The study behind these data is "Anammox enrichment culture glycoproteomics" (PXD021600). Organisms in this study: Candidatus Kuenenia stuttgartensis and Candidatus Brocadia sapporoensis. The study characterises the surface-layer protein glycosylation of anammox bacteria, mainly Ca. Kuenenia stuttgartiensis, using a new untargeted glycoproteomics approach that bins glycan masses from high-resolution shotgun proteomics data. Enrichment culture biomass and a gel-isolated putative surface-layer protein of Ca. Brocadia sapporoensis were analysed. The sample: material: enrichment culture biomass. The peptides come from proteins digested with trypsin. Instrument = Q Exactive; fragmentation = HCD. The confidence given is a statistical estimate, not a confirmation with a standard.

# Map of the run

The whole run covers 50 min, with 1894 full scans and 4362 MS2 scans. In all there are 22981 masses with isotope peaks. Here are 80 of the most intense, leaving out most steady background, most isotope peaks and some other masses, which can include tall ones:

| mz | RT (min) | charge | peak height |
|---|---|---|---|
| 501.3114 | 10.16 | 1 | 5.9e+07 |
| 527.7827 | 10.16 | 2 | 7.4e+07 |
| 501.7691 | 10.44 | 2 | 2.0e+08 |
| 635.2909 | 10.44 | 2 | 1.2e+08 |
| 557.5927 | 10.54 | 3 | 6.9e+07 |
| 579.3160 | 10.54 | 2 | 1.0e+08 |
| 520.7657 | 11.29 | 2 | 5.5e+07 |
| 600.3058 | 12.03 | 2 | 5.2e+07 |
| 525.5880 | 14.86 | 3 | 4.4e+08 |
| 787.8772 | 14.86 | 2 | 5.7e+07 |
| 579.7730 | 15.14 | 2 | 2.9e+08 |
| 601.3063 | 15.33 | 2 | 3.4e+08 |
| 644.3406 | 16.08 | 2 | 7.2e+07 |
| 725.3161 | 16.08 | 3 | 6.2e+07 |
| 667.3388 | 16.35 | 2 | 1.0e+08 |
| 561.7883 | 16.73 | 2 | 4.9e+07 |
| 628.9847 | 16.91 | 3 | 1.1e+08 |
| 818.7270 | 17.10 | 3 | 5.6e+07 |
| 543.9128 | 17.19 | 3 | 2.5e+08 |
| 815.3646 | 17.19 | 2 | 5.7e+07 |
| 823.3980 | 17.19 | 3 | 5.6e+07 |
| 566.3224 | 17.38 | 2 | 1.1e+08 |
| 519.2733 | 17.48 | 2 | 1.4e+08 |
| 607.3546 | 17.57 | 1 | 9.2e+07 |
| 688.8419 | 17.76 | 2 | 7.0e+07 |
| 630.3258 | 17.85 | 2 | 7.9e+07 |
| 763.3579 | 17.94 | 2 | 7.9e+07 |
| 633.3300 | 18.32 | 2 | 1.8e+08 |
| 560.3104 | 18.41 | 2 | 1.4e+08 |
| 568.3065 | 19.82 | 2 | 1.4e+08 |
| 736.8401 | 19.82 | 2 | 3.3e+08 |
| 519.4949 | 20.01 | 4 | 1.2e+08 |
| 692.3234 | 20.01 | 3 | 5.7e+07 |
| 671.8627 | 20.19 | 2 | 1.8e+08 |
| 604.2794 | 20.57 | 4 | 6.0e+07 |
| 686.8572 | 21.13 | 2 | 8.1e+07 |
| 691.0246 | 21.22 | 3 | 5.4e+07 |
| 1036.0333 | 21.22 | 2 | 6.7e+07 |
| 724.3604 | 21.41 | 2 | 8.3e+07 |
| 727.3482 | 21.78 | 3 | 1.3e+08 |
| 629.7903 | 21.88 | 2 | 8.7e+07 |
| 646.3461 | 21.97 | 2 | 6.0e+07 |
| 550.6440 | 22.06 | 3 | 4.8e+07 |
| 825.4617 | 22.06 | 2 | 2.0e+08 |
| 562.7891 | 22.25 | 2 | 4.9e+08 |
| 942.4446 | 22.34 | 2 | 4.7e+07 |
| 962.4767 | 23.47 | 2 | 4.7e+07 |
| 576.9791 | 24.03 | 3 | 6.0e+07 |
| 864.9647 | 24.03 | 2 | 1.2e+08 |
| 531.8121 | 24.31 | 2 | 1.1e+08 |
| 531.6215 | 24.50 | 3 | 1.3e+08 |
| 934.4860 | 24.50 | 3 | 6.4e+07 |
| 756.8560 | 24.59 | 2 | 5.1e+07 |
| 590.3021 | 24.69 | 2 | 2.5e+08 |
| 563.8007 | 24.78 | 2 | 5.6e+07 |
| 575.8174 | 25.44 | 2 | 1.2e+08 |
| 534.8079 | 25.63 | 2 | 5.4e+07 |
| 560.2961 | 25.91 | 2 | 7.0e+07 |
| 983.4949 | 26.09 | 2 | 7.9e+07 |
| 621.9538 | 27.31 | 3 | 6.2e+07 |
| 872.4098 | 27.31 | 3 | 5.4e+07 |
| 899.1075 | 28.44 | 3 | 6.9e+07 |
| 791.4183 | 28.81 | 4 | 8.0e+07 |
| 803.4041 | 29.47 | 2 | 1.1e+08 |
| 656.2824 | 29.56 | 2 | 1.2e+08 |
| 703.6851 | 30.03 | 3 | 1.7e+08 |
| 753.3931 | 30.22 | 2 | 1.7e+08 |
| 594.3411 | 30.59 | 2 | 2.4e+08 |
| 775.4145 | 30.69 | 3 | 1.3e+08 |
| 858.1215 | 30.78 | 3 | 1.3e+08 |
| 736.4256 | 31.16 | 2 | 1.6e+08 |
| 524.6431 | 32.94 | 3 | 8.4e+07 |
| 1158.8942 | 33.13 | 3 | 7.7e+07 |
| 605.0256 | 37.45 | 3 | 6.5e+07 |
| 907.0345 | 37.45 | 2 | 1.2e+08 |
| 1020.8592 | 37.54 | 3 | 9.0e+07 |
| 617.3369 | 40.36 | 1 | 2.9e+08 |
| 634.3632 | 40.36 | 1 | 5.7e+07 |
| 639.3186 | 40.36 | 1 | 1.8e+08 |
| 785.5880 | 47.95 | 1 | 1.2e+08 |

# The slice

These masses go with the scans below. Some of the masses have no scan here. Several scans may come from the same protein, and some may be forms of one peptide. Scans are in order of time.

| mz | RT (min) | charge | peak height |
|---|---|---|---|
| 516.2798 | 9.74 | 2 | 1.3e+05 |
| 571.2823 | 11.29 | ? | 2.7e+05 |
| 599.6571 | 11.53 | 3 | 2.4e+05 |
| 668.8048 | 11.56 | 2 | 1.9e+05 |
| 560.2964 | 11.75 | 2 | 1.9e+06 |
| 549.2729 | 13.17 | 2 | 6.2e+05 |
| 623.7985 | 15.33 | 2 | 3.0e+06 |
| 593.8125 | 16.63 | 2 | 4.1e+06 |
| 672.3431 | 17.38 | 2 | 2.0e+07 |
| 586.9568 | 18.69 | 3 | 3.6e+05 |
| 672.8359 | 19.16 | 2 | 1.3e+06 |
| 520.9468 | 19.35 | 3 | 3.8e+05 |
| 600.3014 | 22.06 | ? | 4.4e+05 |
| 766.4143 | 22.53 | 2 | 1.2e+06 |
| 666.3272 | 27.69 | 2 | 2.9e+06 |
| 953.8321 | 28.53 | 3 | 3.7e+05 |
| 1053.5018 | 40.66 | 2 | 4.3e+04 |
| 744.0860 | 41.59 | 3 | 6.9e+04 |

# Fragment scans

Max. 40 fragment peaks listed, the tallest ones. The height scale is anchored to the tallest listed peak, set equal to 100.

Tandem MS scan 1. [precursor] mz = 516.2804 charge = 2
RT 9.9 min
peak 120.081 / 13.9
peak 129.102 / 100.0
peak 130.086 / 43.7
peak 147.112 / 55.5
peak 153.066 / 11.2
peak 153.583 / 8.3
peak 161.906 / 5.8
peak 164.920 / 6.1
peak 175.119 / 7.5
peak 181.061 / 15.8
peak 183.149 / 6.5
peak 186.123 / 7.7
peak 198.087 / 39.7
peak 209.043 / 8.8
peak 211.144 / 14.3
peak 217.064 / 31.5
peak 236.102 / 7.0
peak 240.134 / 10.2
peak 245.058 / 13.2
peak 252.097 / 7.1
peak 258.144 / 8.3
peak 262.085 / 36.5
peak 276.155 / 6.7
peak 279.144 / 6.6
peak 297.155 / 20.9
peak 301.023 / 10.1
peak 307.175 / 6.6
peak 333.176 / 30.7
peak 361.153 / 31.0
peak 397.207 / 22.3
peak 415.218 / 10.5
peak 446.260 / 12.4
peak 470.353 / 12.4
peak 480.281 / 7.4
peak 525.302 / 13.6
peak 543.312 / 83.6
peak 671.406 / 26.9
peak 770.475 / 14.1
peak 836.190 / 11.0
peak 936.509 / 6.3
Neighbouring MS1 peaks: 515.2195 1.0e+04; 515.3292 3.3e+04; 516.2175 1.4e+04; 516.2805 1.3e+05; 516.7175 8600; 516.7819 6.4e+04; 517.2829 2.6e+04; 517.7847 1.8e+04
Peak labels:
147.112,y1+
276.155,y2+
333.176,y3+
446.260,y4+
543.312,y5+
671.406,y6+
770.475,y7+
262.085,b2+
361.153,b3+
129.102,y1-H2O+
130.086,y1-NH3+
258.144,y2-H2O+
525.302,y5-H2O+
198.087,b2-CH4SO+
245.058,b2-NH3+
297.155,b3-CH4SO+
183.149,int(PL-CO)
211.144,int(PL)
397.207,int(PLGE)
Top candidate: M(ox)NVKPLGEK
Estimated confidence: 99%

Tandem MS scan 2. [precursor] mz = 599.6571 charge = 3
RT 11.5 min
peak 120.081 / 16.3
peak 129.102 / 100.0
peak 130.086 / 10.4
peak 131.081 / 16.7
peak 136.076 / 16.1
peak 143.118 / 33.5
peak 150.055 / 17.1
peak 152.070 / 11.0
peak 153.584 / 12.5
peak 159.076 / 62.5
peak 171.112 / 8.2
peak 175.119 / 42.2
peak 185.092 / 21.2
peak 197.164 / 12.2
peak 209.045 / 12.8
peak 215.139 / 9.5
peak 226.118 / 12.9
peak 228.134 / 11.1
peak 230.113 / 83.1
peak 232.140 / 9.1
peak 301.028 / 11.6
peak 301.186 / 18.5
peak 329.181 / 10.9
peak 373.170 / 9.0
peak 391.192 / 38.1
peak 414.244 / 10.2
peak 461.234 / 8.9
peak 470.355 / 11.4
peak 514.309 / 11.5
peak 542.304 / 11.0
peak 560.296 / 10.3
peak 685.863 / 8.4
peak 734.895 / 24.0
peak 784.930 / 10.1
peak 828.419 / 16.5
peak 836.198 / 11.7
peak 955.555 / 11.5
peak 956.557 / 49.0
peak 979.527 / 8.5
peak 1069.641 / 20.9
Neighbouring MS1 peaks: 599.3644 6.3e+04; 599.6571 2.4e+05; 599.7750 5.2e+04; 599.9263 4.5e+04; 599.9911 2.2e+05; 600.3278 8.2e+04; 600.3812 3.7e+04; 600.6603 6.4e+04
Peak labels:
175.119,y1+
391.192,y3+
828.419,y7+
734.895,y13++
159.076,b2+
230.113,b3+
329.181,b4+
131.081,a2+
301.186,a4+
228.134,int(GAV)
Top candidate: TGAVVSGQIRPPKDSER
Estimated confidence: 90%

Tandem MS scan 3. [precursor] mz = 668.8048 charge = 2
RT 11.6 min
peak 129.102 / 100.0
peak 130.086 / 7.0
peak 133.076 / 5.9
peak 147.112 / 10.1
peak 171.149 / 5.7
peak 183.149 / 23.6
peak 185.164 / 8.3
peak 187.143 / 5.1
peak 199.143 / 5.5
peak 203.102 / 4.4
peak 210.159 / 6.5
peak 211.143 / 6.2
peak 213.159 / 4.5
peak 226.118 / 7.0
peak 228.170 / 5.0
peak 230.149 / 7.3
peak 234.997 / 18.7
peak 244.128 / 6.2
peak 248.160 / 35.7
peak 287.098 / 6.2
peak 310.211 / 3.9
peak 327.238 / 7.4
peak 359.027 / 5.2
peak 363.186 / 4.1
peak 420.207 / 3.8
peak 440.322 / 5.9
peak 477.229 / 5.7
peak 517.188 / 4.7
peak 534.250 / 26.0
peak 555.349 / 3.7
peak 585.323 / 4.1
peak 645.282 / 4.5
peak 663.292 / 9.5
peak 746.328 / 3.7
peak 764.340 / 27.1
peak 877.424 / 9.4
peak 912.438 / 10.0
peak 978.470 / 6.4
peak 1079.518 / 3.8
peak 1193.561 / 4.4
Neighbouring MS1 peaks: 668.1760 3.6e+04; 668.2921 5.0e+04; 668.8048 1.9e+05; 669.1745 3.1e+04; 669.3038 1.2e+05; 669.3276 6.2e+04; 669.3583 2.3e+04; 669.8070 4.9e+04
Peak labels:
147.112,y1+
877.424,y8+
129.102,y1-H2O+
130.086,y1-NH3+
228.170,y2-H2O+
585.323,y6-NH3+
230.149,a3+
Top candidate: VTGDSDC(cam)VAEGVK
Estimated confidence: 60%

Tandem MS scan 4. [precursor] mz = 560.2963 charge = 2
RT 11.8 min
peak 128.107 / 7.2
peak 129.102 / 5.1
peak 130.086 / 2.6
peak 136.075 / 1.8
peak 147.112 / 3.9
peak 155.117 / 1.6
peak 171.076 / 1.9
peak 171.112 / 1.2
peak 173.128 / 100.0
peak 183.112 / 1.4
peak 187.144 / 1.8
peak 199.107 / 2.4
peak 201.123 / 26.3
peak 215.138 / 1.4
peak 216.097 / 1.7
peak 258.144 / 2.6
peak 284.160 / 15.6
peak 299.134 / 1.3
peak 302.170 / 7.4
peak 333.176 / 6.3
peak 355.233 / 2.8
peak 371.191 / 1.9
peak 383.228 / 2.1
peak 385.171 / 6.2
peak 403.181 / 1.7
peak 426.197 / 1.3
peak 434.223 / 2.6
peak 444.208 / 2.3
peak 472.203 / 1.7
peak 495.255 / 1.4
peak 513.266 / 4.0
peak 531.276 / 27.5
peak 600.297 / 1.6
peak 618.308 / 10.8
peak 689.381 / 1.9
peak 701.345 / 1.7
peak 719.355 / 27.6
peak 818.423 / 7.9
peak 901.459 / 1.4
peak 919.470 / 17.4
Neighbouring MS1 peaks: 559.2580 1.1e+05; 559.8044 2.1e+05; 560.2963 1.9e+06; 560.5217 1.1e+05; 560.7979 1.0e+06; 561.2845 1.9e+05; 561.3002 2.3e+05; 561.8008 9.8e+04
Peak labels:
147.112,y1+
333.176,y3+
434.223,y4+
531.276,y5+
618.308,y6+
719.355,y7+
818.423,y8+
919.470,y9+
201.123,b2+
302.170,b3+
129.102,y1-H2O+
130.086,y1-NH3+
258.144,y2-H2O+
513.266,y5-H2O+
600.297,y6-H2O+
701.345,y7-H2O+
901.459,y9-H2O+
183.112,b2-H2O+
284.160,b3-H2O+
383.228,b4-H2O+
173.128,a2+
171.112,int(PT-CO)
187.144,int(IT-CO)
199.107,int(PT)
215.138,int(IT)
385.171,int(PTGE)
Top candidate: SITVTSPTGEK
Estimated confidence: 99%

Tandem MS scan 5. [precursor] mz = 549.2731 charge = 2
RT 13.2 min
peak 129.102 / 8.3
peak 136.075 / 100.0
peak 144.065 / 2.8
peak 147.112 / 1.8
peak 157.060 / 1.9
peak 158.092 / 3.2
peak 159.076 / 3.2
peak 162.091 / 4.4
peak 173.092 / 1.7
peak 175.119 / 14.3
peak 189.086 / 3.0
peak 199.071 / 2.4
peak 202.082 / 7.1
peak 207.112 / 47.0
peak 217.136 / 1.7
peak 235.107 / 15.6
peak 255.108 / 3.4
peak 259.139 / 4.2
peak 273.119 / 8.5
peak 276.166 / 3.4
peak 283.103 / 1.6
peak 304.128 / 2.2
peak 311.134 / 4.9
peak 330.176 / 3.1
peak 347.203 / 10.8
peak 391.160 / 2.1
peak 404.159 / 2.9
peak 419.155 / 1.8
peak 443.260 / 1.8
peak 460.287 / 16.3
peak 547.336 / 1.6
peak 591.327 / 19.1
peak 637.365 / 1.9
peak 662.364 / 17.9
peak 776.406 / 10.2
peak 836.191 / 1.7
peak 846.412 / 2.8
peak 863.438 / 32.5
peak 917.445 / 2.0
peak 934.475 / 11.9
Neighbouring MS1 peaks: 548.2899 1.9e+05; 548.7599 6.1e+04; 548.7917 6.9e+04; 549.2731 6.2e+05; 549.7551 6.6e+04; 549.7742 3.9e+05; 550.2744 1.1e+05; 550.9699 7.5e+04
Peak labels:
175.119,y1+
276.166,y2+
347.203,y3+
460.287,y4+
591.327,y5+
662.364,y6+
776.406,y7+
863.438,y8+
934.475,y9+
235.107,b2+
158.092,y1-NH3+
259.139,y2-NH3+
330.176,y3-NH3+
443.260,y4-NH3+
846.412,y8-NH3+
917.445,y9-NH3+
304.128,b3-H2O+
419.155,b4-NH3+
207.112,a2+
159.076,int(AS)
173.092,int(AT)
202.082,int(SN)
255.108,int(ASN-H2O)
273.119,int(ASN)
404.159,int(SNAM)
136.075,imm(Y)
Top candidate: YASNAMLATR
Estimated confidence: 99%

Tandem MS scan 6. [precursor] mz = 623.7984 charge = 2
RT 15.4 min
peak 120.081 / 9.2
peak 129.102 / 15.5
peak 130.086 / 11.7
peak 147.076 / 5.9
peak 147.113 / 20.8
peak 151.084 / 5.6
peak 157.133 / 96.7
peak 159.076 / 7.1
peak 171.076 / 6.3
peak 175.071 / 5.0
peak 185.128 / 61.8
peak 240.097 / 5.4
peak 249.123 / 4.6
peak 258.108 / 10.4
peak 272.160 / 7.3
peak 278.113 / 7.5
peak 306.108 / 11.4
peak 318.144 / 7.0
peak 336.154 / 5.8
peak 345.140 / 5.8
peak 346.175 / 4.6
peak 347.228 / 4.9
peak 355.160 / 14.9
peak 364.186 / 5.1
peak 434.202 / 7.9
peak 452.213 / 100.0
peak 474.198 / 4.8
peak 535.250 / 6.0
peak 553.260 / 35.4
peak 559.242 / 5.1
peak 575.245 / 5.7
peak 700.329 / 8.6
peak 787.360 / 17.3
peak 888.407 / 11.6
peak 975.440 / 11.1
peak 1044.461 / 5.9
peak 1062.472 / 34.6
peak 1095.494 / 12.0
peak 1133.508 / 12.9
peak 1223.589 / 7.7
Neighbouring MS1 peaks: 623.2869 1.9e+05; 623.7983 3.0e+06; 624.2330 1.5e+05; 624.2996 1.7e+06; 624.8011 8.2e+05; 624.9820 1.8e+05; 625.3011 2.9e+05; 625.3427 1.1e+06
Peak labels:
1062.472,y8+
1133.508,y9+
185.128,b2+
975.440,b8+
1044.461,y8-H2O+
157.133,a2+
Top candidate: IAEIC(cam)LC(cam)DPR
Estimated confidence: 45%

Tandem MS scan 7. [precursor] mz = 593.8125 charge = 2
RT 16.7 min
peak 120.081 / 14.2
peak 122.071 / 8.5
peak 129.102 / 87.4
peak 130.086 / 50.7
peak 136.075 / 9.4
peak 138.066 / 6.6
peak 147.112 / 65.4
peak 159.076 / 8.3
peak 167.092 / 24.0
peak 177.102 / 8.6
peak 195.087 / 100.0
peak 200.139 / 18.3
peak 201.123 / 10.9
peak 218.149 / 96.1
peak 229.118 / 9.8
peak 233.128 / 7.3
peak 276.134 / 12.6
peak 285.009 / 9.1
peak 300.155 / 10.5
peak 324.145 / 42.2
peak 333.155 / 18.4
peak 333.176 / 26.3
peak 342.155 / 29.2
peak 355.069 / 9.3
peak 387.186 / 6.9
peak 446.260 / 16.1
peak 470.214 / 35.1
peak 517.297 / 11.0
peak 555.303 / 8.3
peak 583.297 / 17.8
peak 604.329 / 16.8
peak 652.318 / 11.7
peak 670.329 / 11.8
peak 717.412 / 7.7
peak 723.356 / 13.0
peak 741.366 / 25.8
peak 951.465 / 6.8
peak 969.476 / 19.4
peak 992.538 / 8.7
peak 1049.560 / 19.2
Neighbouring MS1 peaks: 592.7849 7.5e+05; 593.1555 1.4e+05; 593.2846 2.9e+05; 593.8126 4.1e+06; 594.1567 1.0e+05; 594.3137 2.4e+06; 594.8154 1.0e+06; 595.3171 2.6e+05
Peak labels:
147.112,y1+
218.149,y2+
333.176,y3+
446.260,y4+
517.297,y5+
604.329,y6+
717.412,y7+
992.538,y9+
1049.560,y10+
195.087,b2+
342.155,b3+
470.214,b4+
583.297,b5+
670.329,b6+
741.366,b7+
969.476,b9+
129.102,y1-H2O+
130.086,y1-NH3+
200.139,y2-H2O+
201.123,y2-NH3+
324.145,b3-H2O+
652.318,b6-H2O+
723.356,b7-H2O+
951.465,b9-H2O+
167.092,a2+
555.303,a5+
159.076,int(SA)
229.118,int(LD)
276.134,int(FQ)
300.155,int(ALD)
333.155,int(GFQ)
387.186,int(SALD)
120.081,imm(F)
Top candidate: HGFQLSALDAK
Estimated confidence: 99%

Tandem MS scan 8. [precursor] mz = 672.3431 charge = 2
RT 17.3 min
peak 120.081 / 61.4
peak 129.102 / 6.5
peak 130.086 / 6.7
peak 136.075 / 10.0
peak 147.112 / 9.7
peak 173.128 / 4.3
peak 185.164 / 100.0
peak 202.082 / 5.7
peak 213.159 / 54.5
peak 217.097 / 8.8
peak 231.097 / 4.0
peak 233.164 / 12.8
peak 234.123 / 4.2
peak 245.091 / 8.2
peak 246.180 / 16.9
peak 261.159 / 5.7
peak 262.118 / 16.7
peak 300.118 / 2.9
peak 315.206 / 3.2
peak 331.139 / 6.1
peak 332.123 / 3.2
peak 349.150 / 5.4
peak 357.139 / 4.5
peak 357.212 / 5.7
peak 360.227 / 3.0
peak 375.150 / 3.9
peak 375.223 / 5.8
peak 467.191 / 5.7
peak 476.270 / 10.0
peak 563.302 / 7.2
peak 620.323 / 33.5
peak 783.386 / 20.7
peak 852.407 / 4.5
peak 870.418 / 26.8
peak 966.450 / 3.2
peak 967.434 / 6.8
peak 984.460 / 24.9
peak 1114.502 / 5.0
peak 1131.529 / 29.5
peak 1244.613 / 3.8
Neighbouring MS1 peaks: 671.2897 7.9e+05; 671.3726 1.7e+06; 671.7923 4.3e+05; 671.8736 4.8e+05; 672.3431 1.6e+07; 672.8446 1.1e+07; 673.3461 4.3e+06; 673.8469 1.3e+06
Peak labels:
147.112,y1+
246.180,y2+
375.223,y3+
476.270,y4+
563.302,y5+
620.323,y6+
783.386,y7+
870.418,y8+
984.460,y9+
1131.529,y10+
1244.613,y11+
213.159,b2+
360.227,b3+
129.102,y1-H2O+
130.086,y1-NH3+
357.212,y3-H2O+
852.407,y8-H2O+
966.450,y9-H2O+
967.434,y9-NH3+
1114.502,y10-NH3+
185.164,a2+
202.082,int(NS)
231.097,int(TE)
233.164,int(LF-CO)
234.123,int(FN-CO)
261.159,int(LF)
262.118,int(FN)
331.139,int(FNS-H2O)
349.150,int(FNS)
375.150,int(GSTE)
120.081,imm(F)
136.075,imm(Y)
Top candidate: VLFNSYGSTEVK
Estimated confidence: 99%

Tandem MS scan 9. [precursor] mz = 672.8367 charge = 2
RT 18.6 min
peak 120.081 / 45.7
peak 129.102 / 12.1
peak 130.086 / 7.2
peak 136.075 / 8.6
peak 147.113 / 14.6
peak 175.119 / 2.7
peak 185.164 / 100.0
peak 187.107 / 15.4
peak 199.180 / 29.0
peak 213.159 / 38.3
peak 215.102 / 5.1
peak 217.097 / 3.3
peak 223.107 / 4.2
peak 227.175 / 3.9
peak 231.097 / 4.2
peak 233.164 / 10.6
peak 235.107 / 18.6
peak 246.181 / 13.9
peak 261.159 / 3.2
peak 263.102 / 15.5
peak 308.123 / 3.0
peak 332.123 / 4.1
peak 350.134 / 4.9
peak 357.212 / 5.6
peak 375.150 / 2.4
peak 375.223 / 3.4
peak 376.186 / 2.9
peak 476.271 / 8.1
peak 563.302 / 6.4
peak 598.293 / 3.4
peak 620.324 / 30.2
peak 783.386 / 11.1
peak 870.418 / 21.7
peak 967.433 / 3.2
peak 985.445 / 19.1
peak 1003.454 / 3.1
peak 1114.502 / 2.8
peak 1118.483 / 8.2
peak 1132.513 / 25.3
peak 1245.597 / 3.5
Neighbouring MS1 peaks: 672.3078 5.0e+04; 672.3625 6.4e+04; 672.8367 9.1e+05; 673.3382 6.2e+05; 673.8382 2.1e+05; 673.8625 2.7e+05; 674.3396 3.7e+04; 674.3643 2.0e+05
Relative to scan 8, the neutral mass is about 0.99 Da heavier. Shared peaks include that scan's y1+, y2+, y3+, y4+, y5+, y6+, y7+ and y8+. Shifted by that mass: scan 8's y9+ to 985.445, y10+ to 1132.513, y11+ to 1245.597.
Peak labels:
147.113,y1+
246.181,y2+
375.223,y3+
476.271,y4+
563.302,y5+
620.324,y6+
783.386,y7+
870.418,y8+
985.445,y9+
1132.513,y10+
1245.597,y11+
213.159,b2+
129.102,y1-H2O+
130.086,y1-NH3+
357.212,y3-H2O+
967.433,y9-H2O+
1114.502,y10-H2O+
185.164,a2+
231.097,int(TE)
233.164,int(LF-CO)
235.107,int(FN(deam)-CO)
261.159,int(LF)
263.102,int(FN(deam))
308.123,int(SYG)
332.123,int(FN(deam)S-H2O)
350.134,int(FN(deam)S)
375.150,int(GSTE)
376.186,int(LFN(deam))
120.081,imm(F)
136.075,imm(Y)
Top candidate: VLFN(deam)SYGSTEVK
Estimated confidence: 99%

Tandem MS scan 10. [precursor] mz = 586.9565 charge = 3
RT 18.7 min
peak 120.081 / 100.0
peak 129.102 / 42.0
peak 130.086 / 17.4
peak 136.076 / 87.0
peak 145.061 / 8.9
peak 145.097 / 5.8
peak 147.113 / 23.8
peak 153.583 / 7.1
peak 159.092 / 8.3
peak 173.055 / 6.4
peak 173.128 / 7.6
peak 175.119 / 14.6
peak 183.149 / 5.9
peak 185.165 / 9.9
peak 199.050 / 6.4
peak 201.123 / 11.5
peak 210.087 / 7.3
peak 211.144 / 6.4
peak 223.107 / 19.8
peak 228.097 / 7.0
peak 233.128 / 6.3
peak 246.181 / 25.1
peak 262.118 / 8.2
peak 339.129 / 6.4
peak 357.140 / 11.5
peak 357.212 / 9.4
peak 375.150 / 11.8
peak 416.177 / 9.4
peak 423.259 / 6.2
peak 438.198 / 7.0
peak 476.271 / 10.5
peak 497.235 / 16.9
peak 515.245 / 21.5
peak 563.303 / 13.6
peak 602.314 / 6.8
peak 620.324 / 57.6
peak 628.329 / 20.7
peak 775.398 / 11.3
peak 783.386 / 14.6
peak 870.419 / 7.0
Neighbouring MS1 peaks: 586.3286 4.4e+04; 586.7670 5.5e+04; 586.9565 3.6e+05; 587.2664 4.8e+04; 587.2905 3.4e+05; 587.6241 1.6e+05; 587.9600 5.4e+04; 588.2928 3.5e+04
Against scan 9, the neutral mass is about 414.19 Da heavier. Recurring here: that scan's y1+, y2+, y4+, y5+, y6+, y7+ and y8+.
Peak labels:
147.113,y1+
246.181,y2+
476.271,y4+
563.303,y5+
620.324,y6+
783.386,y7+
870.419,y8+
173.055,b2+
416.177,b4+
515.245,b5+
628.329,b6+
775.398,b7+
129.102,y1-H2O+
130.086,y1-NH3+
357.212,y3-H2O+
602.314,y6-H2O+
497.235,b5-H2O+
145.061,a2+
262.118,int(FN)
375.150,int(GSTE)
120.081,imm(F)
136.076,imm(Y)
Top candidate: N(deam)GDKVLFNSYGSTEVK
Estimated confidence: 98%

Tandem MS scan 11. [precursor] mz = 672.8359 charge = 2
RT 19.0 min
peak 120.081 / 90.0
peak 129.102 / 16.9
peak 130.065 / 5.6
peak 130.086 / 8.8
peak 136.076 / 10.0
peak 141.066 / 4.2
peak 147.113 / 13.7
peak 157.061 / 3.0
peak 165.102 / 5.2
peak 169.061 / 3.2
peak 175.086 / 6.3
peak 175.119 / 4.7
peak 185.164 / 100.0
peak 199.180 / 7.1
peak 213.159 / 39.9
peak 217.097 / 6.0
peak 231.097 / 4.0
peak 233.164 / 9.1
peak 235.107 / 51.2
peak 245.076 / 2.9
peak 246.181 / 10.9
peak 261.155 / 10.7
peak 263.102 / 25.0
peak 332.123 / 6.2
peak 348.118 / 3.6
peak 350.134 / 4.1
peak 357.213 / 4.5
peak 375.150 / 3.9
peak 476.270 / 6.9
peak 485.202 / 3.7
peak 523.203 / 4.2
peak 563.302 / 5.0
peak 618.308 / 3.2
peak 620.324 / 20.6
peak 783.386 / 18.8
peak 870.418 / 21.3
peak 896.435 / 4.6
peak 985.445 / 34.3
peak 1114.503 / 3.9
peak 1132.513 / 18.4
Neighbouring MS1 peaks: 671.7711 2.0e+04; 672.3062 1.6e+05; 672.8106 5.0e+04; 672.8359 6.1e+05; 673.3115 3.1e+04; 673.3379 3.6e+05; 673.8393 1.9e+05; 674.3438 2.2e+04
The same precursor as scan 9 and at about the same time. The peaks in common include that scan's y2+, y4+, y5+, y6+, y7+, y8+, y9+ and y10+.
Peak labels:
147.113,y1+
246.181,y2+
476.270,y4+
563.302,y5+
620.324,y6+
783.386,y7+
870.418,y8+
985.445,y9+
1132.513,y10+
213.159,b2+
129.102,y1-H2O+
130.086,y1-NH3+
357.213,y3-H2O+
1114.503,y10-H2O+
185.164,a2+
231.097,int(TE)
235.107,int(FN(deam)-CO)
263.102,int(FN(deam))
332.123,int(FN(deam)S-H2O)
350.134,int(FN(deam)S)
375.150,int(GSTE)
120.081,imm(F)
136.076,imm(Y)
Top candidate: VLFN(deam)SYGSTEVK
Estimated confidence: 99%

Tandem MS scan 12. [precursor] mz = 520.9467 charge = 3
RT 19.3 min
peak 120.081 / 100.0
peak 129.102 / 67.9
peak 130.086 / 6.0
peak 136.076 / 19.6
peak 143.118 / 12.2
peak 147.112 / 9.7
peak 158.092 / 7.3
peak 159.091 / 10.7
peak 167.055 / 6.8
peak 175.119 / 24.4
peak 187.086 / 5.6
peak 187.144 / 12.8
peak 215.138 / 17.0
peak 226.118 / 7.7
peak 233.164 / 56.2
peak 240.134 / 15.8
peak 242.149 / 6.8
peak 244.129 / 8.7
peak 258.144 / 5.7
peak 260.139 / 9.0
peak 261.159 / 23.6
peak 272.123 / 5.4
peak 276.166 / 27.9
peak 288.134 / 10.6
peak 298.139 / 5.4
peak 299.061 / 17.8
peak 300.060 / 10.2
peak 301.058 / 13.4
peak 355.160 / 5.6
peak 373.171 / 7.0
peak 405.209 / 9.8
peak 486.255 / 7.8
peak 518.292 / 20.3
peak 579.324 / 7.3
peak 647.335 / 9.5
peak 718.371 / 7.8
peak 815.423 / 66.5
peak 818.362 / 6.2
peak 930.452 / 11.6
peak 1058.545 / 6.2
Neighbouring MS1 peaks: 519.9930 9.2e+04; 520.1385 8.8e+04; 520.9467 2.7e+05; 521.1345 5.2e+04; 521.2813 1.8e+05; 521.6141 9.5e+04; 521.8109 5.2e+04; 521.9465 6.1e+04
Peak labels:
175.119,y1+
276.166,y2+
405.209,y3+
518.292,y4+
647.335,y5+
718.371,y6+
815.423,y7+
930.452,y8+
1058.545,y9+
261.159,b2+
158.092,y1-NH3+
233.164,a2+
240.134,int(EK-H2O)
244.129,int(KD)
258.144,int(EK)
298.139,int(PAE)
355.160,int(EKD-H2O)
373.171,int(EKD)
486.255,int(LEKD)
120.081,imm(F)
Top candidate: LFLEKDPAELETR
Estimated confidence: 99%

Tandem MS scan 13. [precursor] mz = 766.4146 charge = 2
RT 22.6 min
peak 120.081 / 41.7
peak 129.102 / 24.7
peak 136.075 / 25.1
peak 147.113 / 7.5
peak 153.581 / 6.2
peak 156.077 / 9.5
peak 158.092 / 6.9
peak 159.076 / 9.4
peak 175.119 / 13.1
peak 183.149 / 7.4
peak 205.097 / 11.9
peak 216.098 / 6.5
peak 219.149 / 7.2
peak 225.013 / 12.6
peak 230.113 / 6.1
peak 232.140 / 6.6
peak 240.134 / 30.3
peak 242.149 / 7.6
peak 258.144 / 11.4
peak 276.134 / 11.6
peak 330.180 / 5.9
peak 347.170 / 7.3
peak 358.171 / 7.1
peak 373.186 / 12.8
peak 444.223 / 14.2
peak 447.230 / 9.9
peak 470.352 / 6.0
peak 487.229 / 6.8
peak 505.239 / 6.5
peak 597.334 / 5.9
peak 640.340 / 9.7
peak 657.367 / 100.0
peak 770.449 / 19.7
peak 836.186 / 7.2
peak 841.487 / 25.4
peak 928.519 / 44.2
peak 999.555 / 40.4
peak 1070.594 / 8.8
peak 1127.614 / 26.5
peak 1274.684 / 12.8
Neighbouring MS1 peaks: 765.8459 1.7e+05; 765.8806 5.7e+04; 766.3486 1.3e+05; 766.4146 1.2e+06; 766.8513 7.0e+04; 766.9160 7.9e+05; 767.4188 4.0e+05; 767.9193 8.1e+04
Peak labels:
175.119,y1+
232.140,y2+
447.230,y4+
657.367,y6+
770.449,y7+
841.487,y8+
928.519,y9+
999.555,y10+
1070.594,y11+
1127.614,y12+
1274.684,y13+
159.076,b2+
258.144,b3+
158.092,y1-NH3+
640.340,y6-NH3+
240.134,b3-H2O+
444.223,b5-H2O+
205.097,int(FG)
216.098,int(SQ)
230.113,int(AAS)
276.134,int(FGA)
347.170,int(FGAA)
120.081,imm(F)
Top candidate: ASVFGAASAIPISQGR
Estimated confidence: 99%

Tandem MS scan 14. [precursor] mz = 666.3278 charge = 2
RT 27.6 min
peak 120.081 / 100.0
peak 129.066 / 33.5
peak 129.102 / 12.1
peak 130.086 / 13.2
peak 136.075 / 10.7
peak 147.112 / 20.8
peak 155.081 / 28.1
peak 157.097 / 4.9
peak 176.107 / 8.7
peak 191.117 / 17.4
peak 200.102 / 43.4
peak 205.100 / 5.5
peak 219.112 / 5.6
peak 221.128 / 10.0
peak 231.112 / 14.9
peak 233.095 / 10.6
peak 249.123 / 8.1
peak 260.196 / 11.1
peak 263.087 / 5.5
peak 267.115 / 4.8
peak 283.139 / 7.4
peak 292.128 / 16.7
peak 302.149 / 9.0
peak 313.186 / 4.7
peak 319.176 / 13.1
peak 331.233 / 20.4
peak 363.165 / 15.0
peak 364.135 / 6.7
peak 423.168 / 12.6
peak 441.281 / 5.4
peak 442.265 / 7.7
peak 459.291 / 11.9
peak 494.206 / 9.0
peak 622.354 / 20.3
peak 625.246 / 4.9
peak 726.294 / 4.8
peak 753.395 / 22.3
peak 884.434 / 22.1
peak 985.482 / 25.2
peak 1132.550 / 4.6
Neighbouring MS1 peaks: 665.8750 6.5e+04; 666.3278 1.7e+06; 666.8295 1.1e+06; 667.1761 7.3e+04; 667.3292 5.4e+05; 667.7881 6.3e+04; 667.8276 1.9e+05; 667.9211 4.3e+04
Peak labels:
147.112,y1+
260.196,y2+
331.233,y3+
459.291,y4+
622.354,y5+
753.395,y6+
884.434,y7+
985.482,y8+
1132.550,y9+
129.066,b2+
200.102,b3+
129.102,y1-H2O+
130.086,y1-NH3+
441.281,y4-H2O+
442.265,y4-NH3+
191.117,int(AF-CO)
205.100,int(TM-CO)
219.112,int(AF)
221.128,int(FT-CO)
231.112,int(FT-H2O)
233.095,int(TM)
249.123,int(FT)
263.087,int(MM)
292.128,int(YQ)
313.186,int(QAL)
363.165,int(YQA)
364.135,int(TMM)
423.168,int(MYQ)
494.206,int(MYQA)
120.081,imm(F)
136.075,imm(Y)
Top candidate: AGAFTMMYQALK
Estimated confidence: 99%

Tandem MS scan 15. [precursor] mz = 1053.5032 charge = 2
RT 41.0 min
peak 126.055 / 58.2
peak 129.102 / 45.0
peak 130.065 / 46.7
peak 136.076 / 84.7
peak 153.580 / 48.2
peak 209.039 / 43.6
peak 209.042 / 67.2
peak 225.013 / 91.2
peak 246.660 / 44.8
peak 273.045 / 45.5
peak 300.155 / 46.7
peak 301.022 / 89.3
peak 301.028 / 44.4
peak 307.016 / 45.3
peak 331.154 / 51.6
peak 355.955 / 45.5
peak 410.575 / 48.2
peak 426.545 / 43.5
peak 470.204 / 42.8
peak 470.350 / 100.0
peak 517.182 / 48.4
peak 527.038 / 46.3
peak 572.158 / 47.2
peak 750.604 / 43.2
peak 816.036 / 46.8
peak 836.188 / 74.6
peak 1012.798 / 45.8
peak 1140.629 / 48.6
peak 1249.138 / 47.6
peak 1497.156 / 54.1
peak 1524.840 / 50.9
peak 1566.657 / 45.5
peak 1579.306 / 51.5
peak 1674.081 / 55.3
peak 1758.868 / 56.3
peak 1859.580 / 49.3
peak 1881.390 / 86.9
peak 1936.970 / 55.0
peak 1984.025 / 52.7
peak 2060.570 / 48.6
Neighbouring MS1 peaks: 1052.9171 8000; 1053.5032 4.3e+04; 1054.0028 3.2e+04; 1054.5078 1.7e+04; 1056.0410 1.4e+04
Peak labels: -
Top candidate: unknown

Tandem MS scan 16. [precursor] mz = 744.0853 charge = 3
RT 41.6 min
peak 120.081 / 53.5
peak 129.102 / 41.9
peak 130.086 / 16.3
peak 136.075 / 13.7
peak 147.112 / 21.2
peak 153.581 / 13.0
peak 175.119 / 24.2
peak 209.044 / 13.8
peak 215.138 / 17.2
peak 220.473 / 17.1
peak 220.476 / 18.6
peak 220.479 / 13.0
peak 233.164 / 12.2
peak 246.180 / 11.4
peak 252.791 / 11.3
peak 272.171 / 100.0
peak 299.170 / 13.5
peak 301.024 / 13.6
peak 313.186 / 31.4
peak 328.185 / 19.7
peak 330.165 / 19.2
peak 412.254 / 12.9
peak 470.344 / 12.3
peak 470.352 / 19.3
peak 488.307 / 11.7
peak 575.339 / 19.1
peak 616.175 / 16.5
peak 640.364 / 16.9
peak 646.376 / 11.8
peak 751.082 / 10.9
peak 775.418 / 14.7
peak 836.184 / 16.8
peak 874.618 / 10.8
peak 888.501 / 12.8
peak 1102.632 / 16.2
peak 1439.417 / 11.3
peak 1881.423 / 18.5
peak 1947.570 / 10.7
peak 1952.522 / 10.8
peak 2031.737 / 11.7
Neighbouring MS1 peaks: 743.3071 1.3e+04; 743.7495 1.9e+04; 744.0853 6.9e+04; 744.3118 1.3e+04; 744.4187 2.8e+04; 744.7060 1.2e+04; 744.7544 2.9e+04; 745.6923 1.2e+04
Peak labels: -
Top candidate: none found

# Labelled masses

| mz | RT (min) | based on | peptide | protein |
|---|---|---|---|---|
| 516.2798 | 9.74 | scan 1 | M(ox)NVKPLGEK | cpn10 |
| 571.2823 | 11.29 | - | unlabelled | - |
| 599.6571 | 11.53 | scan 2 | TGAVVSGQIRPPKDSER | rho |
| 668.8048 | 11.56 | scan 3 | VTGDSDC(cam)VAEGVK (uncertain) | Exported protein (Q1PZG0), if the peptide is right |
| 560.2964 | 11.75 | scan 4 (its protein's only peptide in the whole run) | SITVTSPTGEK | Uncharacterized protein (Q1Q4X4) (rests on one peptide) |
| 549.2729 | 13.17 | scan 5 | YASNAMLATR | tuaD |
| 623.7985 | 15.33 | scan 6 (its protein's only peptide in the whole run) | IAEIC(cam)LC(cam)DPR (only a guess) | 7,8-dihydroneopterin aldolase (A0A1V6M3L5), if the peptide is right (rests on one peptide) |
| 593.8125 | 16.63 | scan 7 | HGFQLSALDAK | Exported protein (Q1PZG0) |
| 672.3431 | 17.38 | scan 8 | VLFNSYGSTEVK | cpn10 |
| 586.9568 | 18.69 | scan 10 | N(deam)GDKVLFNSYGSTEVK | cpn10 |
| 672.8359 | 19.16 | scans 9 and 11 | VLFN(deam)SYGSTEVK | cpn10 |
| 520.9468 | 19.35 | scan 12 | LFLEKDPAELETR | rho |
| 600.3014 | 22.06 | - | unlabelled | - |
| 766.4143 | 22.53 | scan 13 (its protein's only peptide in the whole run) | ASVFGAASAIPISQGR | Secondary thiamine-phosphate synthase enzyme (Q1PZT4) (rests on one peptide) |
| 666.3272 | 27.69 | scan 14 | AGAFTMMYQALK | DSP-PTPase phosphatase fused to NAD+ Kinase domain-containing protein (Q1PV06) |
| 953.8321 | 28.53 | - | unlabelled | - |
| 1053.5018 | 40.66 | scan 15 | unlabelled | - |
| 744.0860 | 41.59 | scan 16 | unlabelled | - |

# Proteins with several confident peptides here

- Scans 1, 8, 9, 10 and 11: 3 peptides of Co-chaperonin GroES (cpn10, Q1PZK3, Kuenenia stuttgartiensis). These scans cover residues 1-9 and 61-76 of its 95 residues.
- Scans 2 and 12: 2 peptides of Transcription termination factor Rho (rho, Q1PUV0, Kuenenia stuttgartiensis). These scans cover residues 128-144 and 180-192 of its 453 residues.